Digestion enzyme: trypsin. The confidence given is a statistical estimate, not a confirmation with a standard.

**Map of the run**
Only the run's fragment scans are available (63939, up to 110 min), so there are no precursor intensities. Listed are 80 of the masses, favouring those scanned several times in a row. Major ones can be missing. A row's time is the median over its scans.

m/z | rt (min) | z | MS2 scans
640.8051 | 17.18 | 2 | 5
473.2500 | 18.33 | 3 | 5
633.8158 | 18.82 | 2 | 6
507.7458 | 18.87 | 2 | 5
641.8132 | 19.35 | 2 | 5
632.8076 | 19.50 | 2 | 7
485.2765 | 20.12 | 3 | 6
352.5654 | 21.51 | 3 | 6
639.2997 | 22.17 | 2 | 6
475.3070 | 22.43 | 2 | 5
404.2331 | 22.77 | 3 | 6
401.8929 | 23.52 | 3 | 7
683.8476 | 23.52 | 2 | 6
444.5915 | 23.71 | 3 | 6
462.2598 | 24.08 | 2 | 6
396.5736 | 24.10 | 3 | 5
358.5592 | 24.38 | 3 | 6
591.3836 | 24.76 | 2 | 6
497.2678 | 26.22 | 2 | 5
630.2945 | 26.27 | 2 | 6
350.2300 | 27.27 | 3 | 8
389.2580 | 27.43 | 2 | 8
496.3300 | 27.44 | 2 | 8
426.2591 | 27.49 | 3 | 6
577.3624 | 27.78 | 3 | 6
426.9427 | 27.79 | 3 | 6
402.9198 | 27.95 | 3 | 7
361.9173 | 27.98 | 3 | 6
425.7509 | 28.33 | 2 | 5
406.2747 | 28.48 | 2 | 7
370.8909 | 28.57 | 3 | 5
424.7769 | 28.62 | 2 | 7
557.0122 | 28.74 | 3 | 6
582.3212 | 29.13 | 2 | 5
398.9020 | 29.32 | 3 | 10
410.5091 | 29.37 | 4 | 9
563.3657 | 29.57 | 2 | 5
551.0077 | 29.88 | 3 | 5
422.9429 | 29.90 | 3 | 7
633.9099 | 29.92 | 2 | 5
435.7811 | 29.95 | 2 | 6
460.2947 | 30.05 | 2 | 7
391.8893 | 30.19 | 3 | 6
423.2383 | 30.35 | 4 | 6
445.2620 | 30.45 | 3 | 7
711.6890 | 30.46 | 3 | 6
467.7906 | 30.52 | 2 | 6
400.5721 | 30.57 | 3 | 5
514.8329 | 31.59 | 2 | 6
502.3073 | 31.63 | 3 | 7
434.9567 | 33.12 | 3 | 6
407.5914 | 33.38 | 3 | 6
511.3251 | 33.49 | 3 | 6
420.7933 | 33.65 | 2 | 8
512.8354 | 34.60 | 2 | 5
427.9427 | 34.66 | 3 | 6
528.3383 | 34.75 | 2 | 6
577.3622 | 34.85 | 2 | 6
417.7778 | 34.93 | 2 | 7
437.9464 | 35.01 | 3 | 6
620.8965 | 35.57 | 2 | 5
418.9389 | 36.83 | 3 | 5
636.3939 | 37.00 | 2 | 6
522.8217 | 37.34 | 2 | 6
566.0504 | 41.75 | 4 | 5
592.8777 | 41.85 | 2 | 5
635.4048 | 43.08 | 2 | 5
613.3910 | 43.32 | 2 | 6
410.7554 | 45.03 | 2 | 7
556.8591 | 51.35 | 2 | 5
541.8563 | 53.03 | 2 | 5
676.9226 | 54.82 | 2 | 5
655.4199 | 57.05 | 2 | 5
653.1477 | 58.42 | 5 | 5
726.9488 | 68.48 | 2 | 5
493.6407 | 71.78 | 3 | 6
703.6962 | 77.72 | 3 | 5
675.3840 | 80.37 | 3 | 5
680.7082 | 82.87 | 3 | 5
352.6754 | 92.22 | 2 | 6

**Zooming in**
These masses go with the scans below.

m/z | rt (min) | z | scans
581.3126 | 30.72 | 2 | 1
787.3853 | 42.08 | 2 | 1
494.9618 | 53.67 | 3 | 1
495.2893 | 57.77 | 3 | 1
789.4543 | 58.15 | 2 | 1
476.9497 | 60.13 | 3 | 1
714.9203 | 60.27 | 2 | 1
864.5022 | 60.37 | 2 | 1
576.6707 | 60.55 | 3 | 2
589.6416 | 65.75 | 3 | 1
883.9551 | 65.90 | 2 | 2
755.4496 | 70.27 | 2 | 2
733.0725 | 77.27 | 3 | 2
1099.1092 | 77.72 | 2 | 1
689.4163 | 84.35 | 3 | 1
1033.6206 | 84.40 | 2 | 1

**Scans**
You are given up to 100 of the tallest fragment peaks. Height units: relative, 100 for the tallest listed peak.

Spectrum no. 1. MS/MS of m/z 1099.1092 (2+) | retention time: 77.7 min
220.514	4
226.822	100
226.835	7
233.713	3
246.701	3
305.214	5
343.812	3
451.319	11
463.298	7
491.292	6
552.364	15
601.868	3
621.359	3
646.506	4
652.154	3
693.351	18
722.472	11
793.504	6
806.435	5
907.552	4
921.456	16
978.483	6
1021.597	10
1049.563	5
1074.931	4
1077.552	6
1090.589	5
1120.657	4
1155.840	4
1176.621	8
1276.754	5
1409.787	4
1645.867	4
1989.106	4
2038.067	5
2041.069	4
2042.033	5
Peak assignments: y1 +K(+304.21) = 451.319, y2 +T = 552.364, y4 +GI = 722.472, y5 +A = 793.504, y6 +N = 907.552, y7 +N = 1021.597, y8 +V = 1120.657, y10 +GV = 1276.754, b1 +(+304.21)-W = 491.292, b3 +SD = 693.351, b4 +I = 806.435, b5 +D = 921.456, b6 +G = 978.483, b7 +V = 1077.552, b8 +V = 1176.621, a1 = 463.298, a7 = 1049.563, precursor-NH3(2+) = 1090.589, cleaved tag = 305.214
Possible sequences:
#1 (+304.21)-WSDIDGVVNNAGITK(+304.21) | secure

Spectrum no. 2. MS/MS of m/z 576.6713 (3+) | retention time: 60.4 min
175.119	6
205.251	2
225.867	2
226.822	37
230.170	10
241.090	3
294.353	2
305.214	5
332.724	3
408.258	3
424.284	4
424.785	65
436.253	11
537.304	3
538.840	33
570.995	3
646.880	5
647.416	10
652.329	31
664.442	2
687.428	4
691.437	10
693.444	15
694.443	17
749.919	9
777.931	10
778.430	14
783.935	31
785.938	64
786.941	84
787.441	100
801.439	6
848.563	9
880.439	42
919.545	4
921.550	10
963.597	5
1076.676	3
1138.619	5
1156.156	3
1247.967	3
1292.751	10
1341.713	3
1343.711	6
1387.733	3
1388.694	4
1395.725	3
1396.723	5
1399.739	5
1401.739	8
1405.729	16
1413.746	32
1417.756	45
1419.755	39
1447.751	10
Peak assignments: y1 +R = 175.119, y3 +GK(+304.21) = 664.442, y3(2+) = 332.724, y5 +LA = 848.563, y5(2+) = 424.785, y6 +D = 963.597, y7 +L = 1076.676, y7(2+) = 538.840, y9 +TD = 1292.751, y9(2+) = 646.880, b1 +(+304.21)-M = 436.253, b2 +T = 537.304, b3 +D = 652.329, b5 +LD = 880.439, y3-NH3 = 647.416, a1 = 408.258, precursor-NH3(3+) = 570.995, cleaved tag = 305.214
Possible sequences:
#1 (+304.21)-MTDLDLAGK(+304.21)R | secure

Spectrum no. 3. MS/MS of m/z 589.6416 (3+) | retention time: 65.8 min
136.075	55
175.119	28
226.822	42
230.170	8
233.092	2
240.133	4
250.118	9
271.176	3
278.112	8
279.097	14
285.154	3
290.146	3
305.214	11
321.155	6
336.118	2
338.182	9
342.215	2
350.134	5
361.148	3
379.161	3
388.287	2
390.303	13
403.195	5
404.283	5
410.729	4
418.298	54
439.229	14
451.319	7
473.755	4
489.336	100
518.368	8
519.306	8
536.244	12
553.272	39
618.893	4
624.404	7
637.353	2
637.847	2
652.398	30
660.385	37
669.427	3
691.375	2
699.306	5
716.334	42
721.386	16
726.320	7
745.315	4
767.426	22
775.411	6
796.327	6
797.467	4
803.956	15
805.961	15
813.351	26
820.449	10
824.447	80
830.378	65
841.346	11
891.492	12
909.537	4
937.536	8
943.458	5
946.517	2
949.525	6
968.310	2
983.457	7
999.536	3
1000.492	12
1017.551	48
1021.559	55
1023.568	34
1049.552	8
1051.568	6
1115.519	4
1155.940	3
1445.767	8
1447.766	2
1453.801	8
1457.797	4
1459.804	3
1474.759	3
Peak assignments: y1 +R = 175.119, y2 +Y = 338.182, y3 +T = 439.229, y4 +N = 553.272, y5 +Y = 716.334, y6 +N = 830.378, y7 +L = 943.458, y8 +G = 1000.492, y9 +D = 1115.519, b1 +(+304.21)-L = 418.298, b2 +A = 489.336, b3 +Y = 652.398, b4 +D = 767.426, b5 +G = 824.447, b6 +L = 937.536, b7 +N = 1051.568, y2-NH3 = 321.155, y4-NH3 = 536.244, y5-NH3 = 699.306, y6-NH3 = 813.351, y8-NH3 = 983.457, a1 = 390.303, a3 = 624.404, a6 = 909.537, NY-CO internal = 250.118, NY internal = 278.112, YD internal = 279.097, GLN internal = 285.154, YDG internal = 336.118, AYD internal = 350.134, YNT-H2O internal = 361.148, YNT internal = 379.161, imm. Y = 136.075, cleaved tag = 305.214
Possible sequences:
#1 (+304.21)-LAYDGLNYNTYR | secure
Likely interfering peptide: (+304.21)-VDAMVALR, charge 2, m/z 589.85; its peaks: b2 = 519.306, y6 = 660.385, b4 = 721.386, y7 = 775.411, b5 = 820.449, b6 = 891.492

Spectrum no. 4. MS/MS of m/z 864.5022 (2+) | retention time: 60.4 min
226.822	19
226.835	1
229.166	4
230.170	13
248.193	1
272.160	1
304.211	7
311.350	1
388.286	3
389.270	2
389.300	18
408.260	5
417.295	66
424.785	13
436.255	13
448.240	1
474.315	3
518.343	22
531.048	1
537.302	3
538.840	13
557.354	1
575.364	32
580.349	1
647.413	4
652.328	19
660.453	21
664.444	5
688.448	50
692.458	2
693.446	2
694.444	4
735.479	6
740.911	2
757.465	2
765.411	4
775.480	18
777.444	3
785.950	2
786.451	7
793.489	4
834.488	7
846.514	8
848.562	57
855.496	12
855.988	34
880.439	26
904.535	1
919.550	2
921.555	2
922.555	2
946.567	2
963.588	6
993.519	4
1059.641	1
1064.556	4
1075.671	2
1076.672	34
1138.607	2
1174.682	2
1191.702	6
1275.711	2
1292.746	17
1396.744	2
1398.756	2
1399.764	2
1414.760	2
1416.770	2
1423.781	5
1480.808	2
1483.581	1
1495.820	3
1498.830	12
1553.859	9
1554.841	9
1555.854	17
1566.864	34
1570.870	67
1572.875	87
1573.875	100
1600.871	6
The same neutral mass as scan 2, at another charge and at about the same time. Recurring here: scan 2's b5, y3, y5, y5(2+), y6, y7, y7(2+) and y9.
Peak assignments: y3 +GK(+304.21)R = 664.444, y4 +A = 735.479, y5 +L = 848.562, y5(2+) = 424.785, y6 +D = 963.588, y7 +L = 1076.672, y7(2+) = 538.840, y8 +D = 1191.702, y9 +T = 1292.746, b1 +(+304.21)-M = 436.255, b2 +T = 537.302, b3 +D = 652.328, b4 +L = 765.411, b5 +D = 880.439, b6 +L = 993.519, b7 +A = 1064.556, b9(2+) +GK(+304.21) = 777.444, y3-NH3 = 647.413, y6-NH3 = 946.567, y7-NH3 = 1059.641, y8-NH3 = 1174.682, y9-NH3 = 1275.711, a1 = 408.260, precursor-H2O(2+) = 855.496, precursor-NH3(2+) = 855.988
Possible sequences:
#1 (+304.21)-MTDLDLAGK(+304.21)R | secure

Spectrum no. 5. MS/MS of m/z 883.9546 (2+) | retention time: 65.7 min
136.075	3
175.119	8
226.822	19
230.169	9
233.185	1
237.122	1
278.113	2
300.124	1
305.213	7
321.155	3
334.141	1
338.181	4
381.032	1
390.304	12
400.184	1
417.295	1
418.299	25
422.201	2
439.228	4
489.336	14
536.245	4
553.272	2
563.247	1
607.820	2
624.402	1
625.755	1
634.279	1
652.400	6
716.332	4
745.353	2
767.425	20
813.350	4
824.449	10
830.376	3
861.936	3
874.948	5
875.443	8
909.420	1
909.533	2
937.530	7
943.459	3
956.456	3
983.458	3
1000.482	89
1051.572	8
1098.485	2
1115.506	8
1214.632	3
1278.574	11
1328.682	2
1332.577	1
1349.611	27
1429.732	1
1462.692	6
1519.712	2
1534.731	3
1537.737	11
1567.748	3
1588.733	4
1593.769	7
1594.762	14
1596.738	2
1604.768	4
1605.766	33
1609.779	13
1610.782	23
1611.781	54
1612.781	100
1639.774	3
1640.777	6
The same neutral mass as scan 3, at another charge and at about the same time. Shared peaks include scan 3's y2, y3, y4, y5, y6, y7, y8 and y9.
Peak assignments: y1 +R = 175.119, y2 +Y = 338.181, y3 +T = 439.228, y4 +N = 553.272, y5 +Y = 716.332, y6 +N = 830.376, y7 +L = 943.459, y8 +G = 1000.482, y9 +D = 1115.506, y10 +Y = 1278.574, y11 +A = 1349.611, b1 +(+304.21)-L = 418.299, b2 +A = 489.336, b3 +Y = 652.400, b4 +D = 767.425, b5 +G = 824.449, b6 +L = 937.530, b7 +N = 1051.572, b8 +Y = 1214.632, b9 +N = 1328.682, b10 +T = 1429.732, y2-NH3 = 321.155, y3-NH3 = 422.201, y4-NH3 = 536.245, y6-NH3 = 813.350, y8-NH3 = 983.458, y9-NH3 = 1098.485, y11-NH3 = 1332.577, a1 = 390.304, a3 = 624.402, a6 = 909.533, precursor-H2O(2+) = 874.948, precursor-NH3(2+) = 875.443, NY internal = 278.113, DGLN internal = 400.184, imm. Y = 136.075, cleaved tag = 305.213
Possible sequences:
#1 (+304.21)-LAYDGLNYNTYR | secure

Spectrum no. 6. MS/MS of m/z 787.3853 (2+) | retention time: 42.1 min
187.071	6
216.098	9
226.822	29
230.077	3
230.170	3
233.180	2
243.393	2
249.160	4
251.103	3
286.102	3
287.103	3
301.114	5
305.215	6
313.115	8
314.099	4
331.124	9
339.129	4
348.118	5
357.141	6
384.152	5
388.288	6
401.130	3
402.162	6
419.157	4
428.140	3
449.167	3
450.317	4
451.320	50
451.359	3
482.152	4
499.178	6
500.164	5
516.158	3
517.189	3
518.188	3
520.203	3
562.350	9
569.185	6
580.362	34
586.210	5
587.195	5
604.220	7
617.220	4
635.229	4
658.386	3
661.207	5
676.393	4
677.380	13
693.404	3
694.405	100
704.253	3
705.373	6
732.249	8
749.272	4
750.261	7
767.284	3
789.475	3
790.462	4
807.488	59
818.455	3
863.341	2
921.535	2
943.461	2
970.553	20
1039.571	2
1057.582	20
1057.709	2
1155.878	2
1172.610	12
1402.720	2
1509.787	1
Peak assignments: y1 +K(+304.21) = 451.320, y2 +E = 580.362, y3 +N = 694.405, y4 +I = 807.488, y5 +Y = 970.553, y6 +S = 1057.582, y7 +D = 1172.610, b2 +AD = 187.071, b3 +N = 301.114, b4 +T = 402.162, b5 +D = 517.189, b6 +S = 604.220, b7 +Y = 767.284, y2-H2O = 562.350, y3-H2O = 676.393, y3-NH3 = 677.380, y4-H2O = 789.475, y4-NH3 = 790.462, y6-H2O = 1039.571, b4-H2O = 384.152, b5-H2O = 499.178, b5-NH3 = 500.164, b6-H2O = 586.210, b6-NH3 = 587.195, b7-H2O = 749.272, b7-NH3 = 750.261, b8-NH3 = 863.341, NT internal = 216.098, DN internal = 230.077, SY internal = 251.103, DNT-H2O internal = 313.115, DNT internal = 331.124, cleaved tag = 305.215
Possible sequences:
#1 ADNTDSYINEK(+304.21) | secure

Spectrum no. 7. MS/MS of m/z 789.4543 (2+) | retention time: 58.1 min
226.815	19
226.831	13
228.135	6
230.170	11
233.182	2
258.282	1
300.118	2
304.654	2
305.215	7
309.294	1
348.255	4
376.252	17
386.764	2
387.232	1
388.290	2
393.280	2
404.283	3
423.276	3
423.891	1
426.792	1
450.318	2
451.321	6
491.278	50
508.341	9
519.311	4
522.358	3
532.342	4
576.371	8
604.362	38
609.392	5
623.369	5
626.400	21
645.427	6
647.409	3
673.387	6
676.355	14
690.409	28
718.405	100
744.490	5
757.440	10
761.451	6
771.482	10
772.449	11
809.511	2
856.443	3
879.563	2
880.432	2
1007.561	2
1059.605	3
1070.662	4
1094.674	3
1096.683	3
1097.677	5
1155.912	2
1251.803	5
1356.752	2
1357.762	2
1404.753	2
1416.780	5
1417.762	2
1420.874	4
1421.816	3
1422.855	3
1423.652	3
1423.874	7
Peak assignments: y1 +K(+304.21) = 451.321, y2 +G = 508.341, y3 +T = 609.392, y5 +SI = 809.511, y7 +SY = 1059.605, b1 +(+304.21)-V = 404.283, b2 +D = 519.311, b5 +SYS = 856.443, cleaved tag = 305.215
Possible sequences:
#1 (+304.21)-VDSYSITGK(+304.21) | probable

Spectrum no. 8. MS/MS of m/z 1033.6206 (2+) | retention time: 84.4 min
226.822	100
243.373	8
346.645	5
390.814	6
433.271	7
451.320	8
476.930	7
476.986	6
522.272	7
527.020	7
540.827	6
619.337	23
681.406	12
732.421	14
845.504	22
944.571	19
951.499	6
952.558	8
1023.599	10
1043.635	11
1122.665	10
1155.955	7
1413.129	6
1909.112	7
Peak assignments: y1 +K(+304.21) = 451.320, y3 +TE = 681.406, y6 +GTI = 952.558, y7 +A = 1023.599, y8 +V = 1122.665, b1 +(+304.21)-Q = 433.271, b3 +AD = 619.337, b4 +L = 732.421, b5 +L = 845.504, b6 +V = 944.571, b7 +V = 1043.635
Possible sequences:
#1 (+304.21)-QADLLVVAGTITEK(+304.21) | secure

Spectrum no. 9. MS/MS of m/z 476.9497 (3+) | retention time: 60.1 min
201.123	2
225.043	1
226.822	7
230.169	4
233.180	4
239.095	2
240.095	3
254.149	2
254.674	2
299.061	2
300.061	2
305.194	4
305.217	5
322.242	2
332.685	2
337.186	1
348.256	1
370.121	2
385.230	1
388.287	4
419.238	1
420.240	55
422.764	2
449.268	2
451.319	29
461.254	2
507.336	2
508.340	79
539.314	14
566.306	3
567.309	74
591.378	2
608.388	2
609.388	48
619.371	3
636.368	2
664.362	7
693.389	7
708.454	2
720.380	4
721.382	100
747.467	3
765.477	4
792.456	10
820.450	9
Peak assignments: y1 +K(+304.21) = 451.319, y2 +G = 508.340, y2(2+) = 254.674, y3 +T = 609.388, y3(2+) = 305.194, y4 +V = 708.454, y5 +G = 765.477, b1 +(+304.21)-D = 420.240, b2 +F = 567.309, b3 +P = 664.362, b4 +G = 721.382, b5 +V = 820.450, y3-H2O = 591.378, y5-H2O = 747.467, y6-H2O(2+) = 422.764, a2 = 539.314, a3 = 636.368, a4 = 693.389, a5 = 792.456, VT internal = 201.123, PGV internal = 254.149, cleaved tag = 305.217
Possible sequences:
#1 (+304.21)-DFPGVTGK(+304.21) | secure

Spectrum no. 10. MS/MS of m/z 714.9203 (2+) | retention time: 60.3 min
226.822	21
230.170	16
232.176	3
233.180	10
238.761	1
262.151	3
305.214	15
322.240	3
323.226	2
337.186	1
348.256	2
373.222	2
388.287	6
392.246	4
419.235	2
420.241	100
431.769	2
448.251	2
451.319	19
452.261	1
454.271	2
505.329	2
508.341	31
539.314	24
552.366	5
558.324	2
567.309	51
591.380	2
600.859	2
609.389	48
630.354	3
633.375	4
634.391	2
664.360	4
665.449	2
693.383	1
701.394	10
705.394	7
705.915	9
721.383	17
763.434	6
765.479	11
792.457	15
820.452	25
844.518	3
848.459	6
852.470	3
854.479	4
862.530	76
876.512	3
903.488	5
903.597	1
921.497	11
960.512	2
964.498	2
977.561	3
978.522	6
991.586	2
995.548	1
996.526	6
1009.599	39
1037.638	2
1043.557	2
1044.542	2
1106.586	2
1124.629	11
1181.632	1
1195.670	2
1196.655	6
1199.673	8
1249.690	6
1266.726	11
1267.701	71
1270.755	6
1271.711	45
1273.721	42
Same neutral mass as scan 9, in a different charge state and at about the same time. The peaks in common include scan 9's b2, b3, b4, b5, y1, y2, y3 and y5.
Peak assignments: y1 +K(+304.21) = 451.319, y2 +G = 508.341, y3 +T = 609.389, y5 +GV = 765.479, y6 +P = 862.530, y6(2+) = 431.769, y7 +F = 1009.599, b1 +(+304.21)-D = 420.241, b2 +F = 567.309, b3 +P = 664.360, b4 +G = 721.383, b5 +V = 820.452, b6 +T = 921.497, b7 +G = 978.522, y3-H2O = 591.380, y6-H2O = 844.518, y7-H2O = 991.586, b6-H2O = 903.488, b7-H2O = 960.512, a1 = 392.246, a2 = 539.314, a4 = 693.383, a5 = 792.457, precursor-H2O(2+) = 705.915, cleaved tag = 305.214
Possible sequences:
#1 (+304.21)-DFPGVTGK(+304.21) | secure

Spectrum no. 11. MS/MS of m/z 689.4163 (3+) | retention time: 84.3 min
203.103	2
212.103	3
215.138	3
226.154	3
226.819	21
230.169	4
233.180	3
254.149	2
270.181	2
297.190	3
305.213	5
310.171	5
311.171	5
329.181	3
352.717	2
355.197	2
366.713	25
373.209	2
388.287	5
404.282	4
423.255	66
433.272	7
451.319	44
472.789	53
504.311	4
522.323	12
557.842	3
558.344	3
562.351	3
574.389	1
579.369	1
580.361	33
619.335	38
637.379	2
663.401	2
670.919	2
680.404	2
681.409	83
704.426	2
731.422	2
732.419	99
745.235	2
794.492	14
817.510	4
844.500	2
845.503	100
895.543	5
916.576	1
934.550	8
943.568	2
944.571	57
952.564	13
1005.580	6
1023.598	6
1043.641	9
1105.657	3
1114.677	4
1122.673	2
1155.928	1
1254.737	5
Same neutral mass as scan 8, in a different charge state and at about the same time. The peaks in common include scan 8's b5, b6, b7, y1, y3, y6, y7 and y8.
Peak assignments: y1 +K(+304.21) = 451.319, y2 +E = 580.361, y3 +T = 681.409, y4 +I = 794.492, y5 +T = 895.543, y6 +G = 952.564, y7 +A = 1023.598, y8 +V = 1122.673, b1 +(+304.21)-Q = 433.272, b2 +A = 504.311, b3 +D = 619.335, b4 +L = 732.419, b5 +L = 845.503, b6 +V = 944.571, b7 +V = 1043.641, b8 +A = 1114.677, y2-H2O = 562.351, y3-H2O = 663.401, y6-H2O = 934.550, y7-H2O = 1005.580, b10-H2O = 1254.737, a4 = 704.426, a5 = 817.510, a6 = 916.576, TI internal = 215.138, VVA internal = 270.181, VAGT internal = 329.181, GTIT internal = 373.209, cleaved tag = 305.213
Possible sequences:
#1 (+304.21)-QADLLVVAGTITEK(+304.21) | secure

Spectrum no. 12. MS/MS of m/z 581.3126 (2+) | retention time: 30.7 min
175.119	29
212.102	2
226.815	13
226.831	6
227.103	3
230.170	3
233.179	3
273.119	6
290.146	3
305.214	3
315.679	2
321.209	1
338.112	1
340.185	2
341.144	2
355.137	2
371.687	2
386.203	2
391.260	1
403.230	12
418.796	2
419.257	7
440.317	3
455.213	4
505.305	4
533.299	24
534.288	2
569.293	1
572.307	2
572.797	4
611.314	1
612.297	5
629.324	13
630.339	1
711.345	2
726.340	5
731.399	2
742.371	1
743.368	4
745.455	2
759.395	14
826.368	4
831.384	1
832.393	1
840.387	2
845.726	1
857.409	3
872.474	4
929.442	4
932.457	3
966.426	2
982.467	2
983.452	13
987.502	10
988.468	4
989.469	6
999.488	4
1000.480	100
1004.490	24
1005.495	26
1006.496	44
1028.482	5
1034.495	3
Peak assignments: y1 +R = 175.119, y2 +D = 290.146, y3 +I = 403.230, y5 +PE = 629.324, y6 +N = 743.368, b1 +(+304.21)-N = 419.257, b2 +N = 533.299, b4 +PE = 759.395, b5 +I = 872.474, b6 +D = 987.502, y2-NH3 = 273.119, y3-NH3 = 386.203, y5-H2O = 611.314, y5-NH3 = 612.297, y6-NH3 = 726.340, b4-NH3 = 742.371, a1 = 391.260, a2 = 505.305, a4 = 731.399, precursor-H2O(2+) = 572.307, precursor-NH3(2+) = 572.797, PEI internal = 340.185, NPE internal = 341.144, PEID internal = 455.213, cleaved tag = 305.214
Possible sequences:
#1 (+304.21)-NNPEIDR | secure

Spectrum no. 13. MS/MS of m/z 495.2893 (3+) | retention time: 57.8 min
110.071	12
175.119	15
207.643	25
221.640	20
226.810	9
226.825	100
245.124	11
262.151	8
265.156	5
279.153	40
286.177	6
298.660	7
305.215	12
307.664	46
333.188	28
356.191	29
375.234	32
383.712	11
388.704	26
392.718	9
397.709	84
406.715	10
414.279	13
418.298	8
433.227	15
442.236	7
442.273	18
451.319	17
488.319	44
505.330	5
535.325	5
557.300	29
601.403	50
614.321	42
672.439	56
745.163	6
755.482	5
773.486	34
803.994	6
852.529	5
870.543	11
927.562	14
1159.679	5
Peak assignments: y1 +R = 175.119, y2 +S = 262.151, y3 +L = 375.234, y4 +I = 488.319, y5 +L = 601.403, y6 +A = 672.439, y7 +T = 773.486, y8 +P = 870.543, y9 +G = 927.562, b1 +(+304.21)-H = 442.273, b1(2+) = 221.640, b2 +N(+0.98) = 557.300, b2(2+) = 279.153, b3 +G = 614.321, b3(2+) = 307.664, b4(2+) +P = 356.191, b5(2+) +T = 406.715, b6(2+) +A = 442.236, y2-NH3 = 245.124, y7-H2O = 755.482, y8-H2O = 852.529, b3-H2O(2+) = 298.660, b5-H2O(2+) = 397.709, b6-H2O(2+) = 433.227, a1 = 414.279, TAL internal = 286.177, imm. H = 110.071, cleaved tag = 305.215
Possible sequences:
#1 (+304.21)-HN(+0.98)GPTALILSR | secure

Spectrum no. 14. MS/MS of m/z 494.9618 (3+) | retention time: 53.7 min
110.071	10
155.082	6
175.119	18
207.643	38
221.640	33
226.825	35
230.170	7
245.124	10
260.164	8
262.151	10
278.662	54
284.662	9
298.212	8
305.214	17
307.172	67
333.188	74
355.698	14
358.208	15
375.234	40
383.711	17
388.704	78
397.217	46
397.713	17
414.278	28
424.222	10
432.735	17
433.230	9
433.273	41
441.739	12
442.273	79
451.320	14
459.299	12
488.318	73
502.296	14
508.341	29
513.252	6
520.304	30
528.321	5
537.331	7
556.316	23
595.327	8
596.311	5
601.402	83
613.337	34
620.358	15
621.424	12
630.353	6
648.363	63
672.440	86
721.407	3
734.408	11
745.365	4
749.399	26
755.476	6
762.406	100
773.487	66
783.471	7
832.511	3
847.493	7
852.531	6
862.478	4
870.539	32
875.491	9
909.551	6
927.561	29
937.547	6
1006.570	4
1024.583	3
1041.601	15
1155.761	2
Against scan 13, this peptide measures about 0.98 Da lighter. Recurring here: that scan's y2, y3, y4, y5, y6, y7, y8 and y9. Shifted by that mass, divided by the ion's charge: that scan's b2 to 556.316, b2(2+) to 278.662, b3 to 613.337, b3(2+) to 307.172, b4(2+) to 355.698.
Peak assignments: y1 +R = 175.119, y2 +S = 262.151, y3 +L = 375.234, y4 +I = 488.318, y5 +L = 601.402, y6 +A = 672.440, y7 +T = 773.487, y8 +P = 870.539, y9 +G = 927.561, y10 +N = 1041.601, b1 +(+304.21)-H = 442.273, b1(2+) = 221.640, b2 +N = 556.316, b2(2+) = 278.662, b3 +G = 613.337, b3(2+) = 307.172, b4(2+) +P = 355.698, b6(2+) +TA = 441.739, y2-NH3 = 245.124, y3-NH3 = 358.208, y7-H2O = 755.476, y8-H2O = 852.531, y9-H2O = 909.551, y10-NH3 = 1024.583, b3-H2O = 595.327, b3-NH3 = 596.311, b5-H2O(2+) = 397.217, b5-NH3(2+) = 397.713, b6-H2O(2+) = 432.735, b6-NH3(2+) = 433.230, a1 = 414.278, a2 = 528.321, GP internal = 155.082, ALI internal = 298.212, imm. H = 110.071, cleaved tag = 305.214
Possible sequences:
#1 (+304.21)-HNGPTALILSR | secure

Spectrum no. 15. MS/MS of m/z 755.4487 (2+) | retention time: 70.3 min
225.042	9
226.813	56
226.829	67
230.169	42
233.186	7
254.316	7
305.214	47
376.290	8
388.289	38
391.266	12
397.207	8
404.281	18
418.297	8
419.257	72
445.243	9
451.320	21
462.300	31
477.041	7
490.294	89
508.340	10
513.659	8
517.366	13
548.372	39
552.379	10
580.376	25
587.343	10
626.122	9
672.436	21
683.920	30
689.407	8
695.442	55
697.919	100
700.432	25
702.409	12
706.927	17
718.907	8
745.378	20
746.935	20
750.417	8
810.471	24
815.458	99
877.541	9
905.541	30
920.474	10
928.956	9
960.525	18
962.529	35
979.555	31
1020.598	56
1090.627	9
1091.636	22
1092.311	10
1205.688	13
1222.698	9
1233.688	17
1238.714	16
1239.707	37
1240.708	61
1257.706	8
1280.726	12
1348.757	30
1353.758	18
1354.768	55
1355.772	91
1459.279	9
Peak assignments: y2 +K(+304.21)P = 548.372, y3 +F = 695.442, y4 +D = 810.471, y6 +PL = 1020.598, y7 +A = 1091.636, b1 +(+304.21)-N = 419.257, b2 +A = 490.294, b3 +P = 587.343, b4 +L = 700.432, b5 +D = 815.458, b6 +F = 962.529, b7(2+) +K(+304.21) = 697.919, y5-H2O = 905.541, b7-NH3(2+) = 689.407, a1 = 391.266, a2 = 462.300, a4 = 672.436, precursor-NH3(2+) = 746.935, APLD internal = 397.207, FK(+304.21)-CO internal = 552.379, FK(+304.21) internal = 580.376, cleaved tag = 305.214
Possible sequences:
#1 (+304.21)-NAPLDFK(+304.21)P | secure

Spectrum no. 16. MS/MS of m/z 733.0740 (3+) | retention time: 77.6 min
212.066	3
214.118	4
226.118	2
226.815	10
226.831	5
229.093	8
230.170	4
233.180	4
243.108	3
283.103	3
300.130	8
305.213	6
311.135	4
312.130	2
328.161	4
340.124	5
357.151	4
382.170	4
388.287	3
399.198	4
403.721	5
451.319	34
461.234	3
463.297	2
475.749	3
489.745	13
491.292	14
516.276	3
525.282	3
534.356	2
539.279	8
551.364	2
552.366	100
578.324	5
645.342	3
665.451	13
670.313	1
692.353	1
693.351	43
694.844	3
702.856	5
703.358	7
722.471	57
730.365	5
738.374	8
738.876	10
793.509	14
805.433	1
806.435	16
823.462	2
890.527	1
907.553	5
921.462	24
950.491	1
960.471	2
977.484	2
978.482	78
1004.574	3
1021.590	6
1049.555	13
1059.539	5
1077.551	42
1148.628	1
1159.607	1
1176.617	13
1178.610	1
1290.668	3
The same neutral mass as scan 1, in a different charge state and at about the same time. Recurring here: scan 1's b7, b8, y1, y2, y4, y5, y6 and y7.
Peak assignments: y1 +K(+304.21) = 451.319, y2 +T = 552.366, y3 +I = 665.451, y4 +G = 722.471, y5 +A = 793.509, y6 +N = 907.553, y7 +N = 1021.590, b1 +(+304.21)-W = 491.292, b2 +S = 578.324, b3 +D = 693.351, b4 +I = 806.435, b5 +D = 921.462, b6 +G = 978.482, b7 +V = 1077.551, b8 +V = 1176.617, b9 +N = 1290.668, y2-H2O = 534.356, y6-NH3 = 890.527, y7-NH3 = 1004.574, b6-H2O = 960.471, b7-H2O = 1059.539, a1 = 463.297, a6 = 950.491, a7 = 1049.555, a8 = 1148.628, VN internal = 214.118, NN internal = 229.093, NAG internal = 243.108, NNA internal = 300.130, VNN internal = 328.161, NNAG internal = 357.151, VNNA internal = 399.198, cleaved tag = 305.213
Possible sequences:
#1 (+304.21)-WSDIDGVVNNAGITK(+304.21) | secure

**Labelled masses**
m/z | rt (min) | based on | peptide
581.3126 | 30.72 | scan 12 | (+304.21)-NNPEIDR
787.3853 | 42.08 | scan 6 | ADNTDSYINEK(+304.21)
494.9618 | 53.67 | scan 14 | (+304.21)-HNGPTALILSR
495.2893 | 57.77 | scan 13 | (+304.21)-HN(+0.98)GPTALILSR
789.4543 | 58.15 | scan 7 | (+304.21)-VDSYSITGK(+304.21)
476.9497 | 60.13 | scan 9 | (+304.21)-DFPGVTGK(+304.21)
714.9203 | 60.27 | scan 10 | (+304.21)-DFPGVTGK(+304.21)
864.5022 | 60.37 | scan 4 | (+304.21)-MTDLDLAGK(+304.21)R
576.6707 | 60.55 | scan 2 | (+304.21)-MTDLDLAGK(+304.21)R
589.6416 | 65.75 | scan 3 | (+304.21)-LAYDGLNYNTYR
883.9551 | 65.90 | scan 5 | (+304.21)-LAYDGLNYNTYR
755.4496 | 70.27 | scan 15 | (+304.21)-NAPLDFK(+304.21)P
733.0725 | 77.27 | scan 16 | (+304.21)-WSDIDGVVNNAGITK(+304.21)
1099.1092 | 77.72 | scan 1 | (+304.21)-WSDIDGVVNNAGITK(+304.21)
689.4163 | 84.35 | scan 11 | (+304.21)-QADLLVVAGTITEK(+304.21)
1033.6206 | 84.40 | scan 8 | (+304.21)-QADLLVVAGTITEK(+304.21)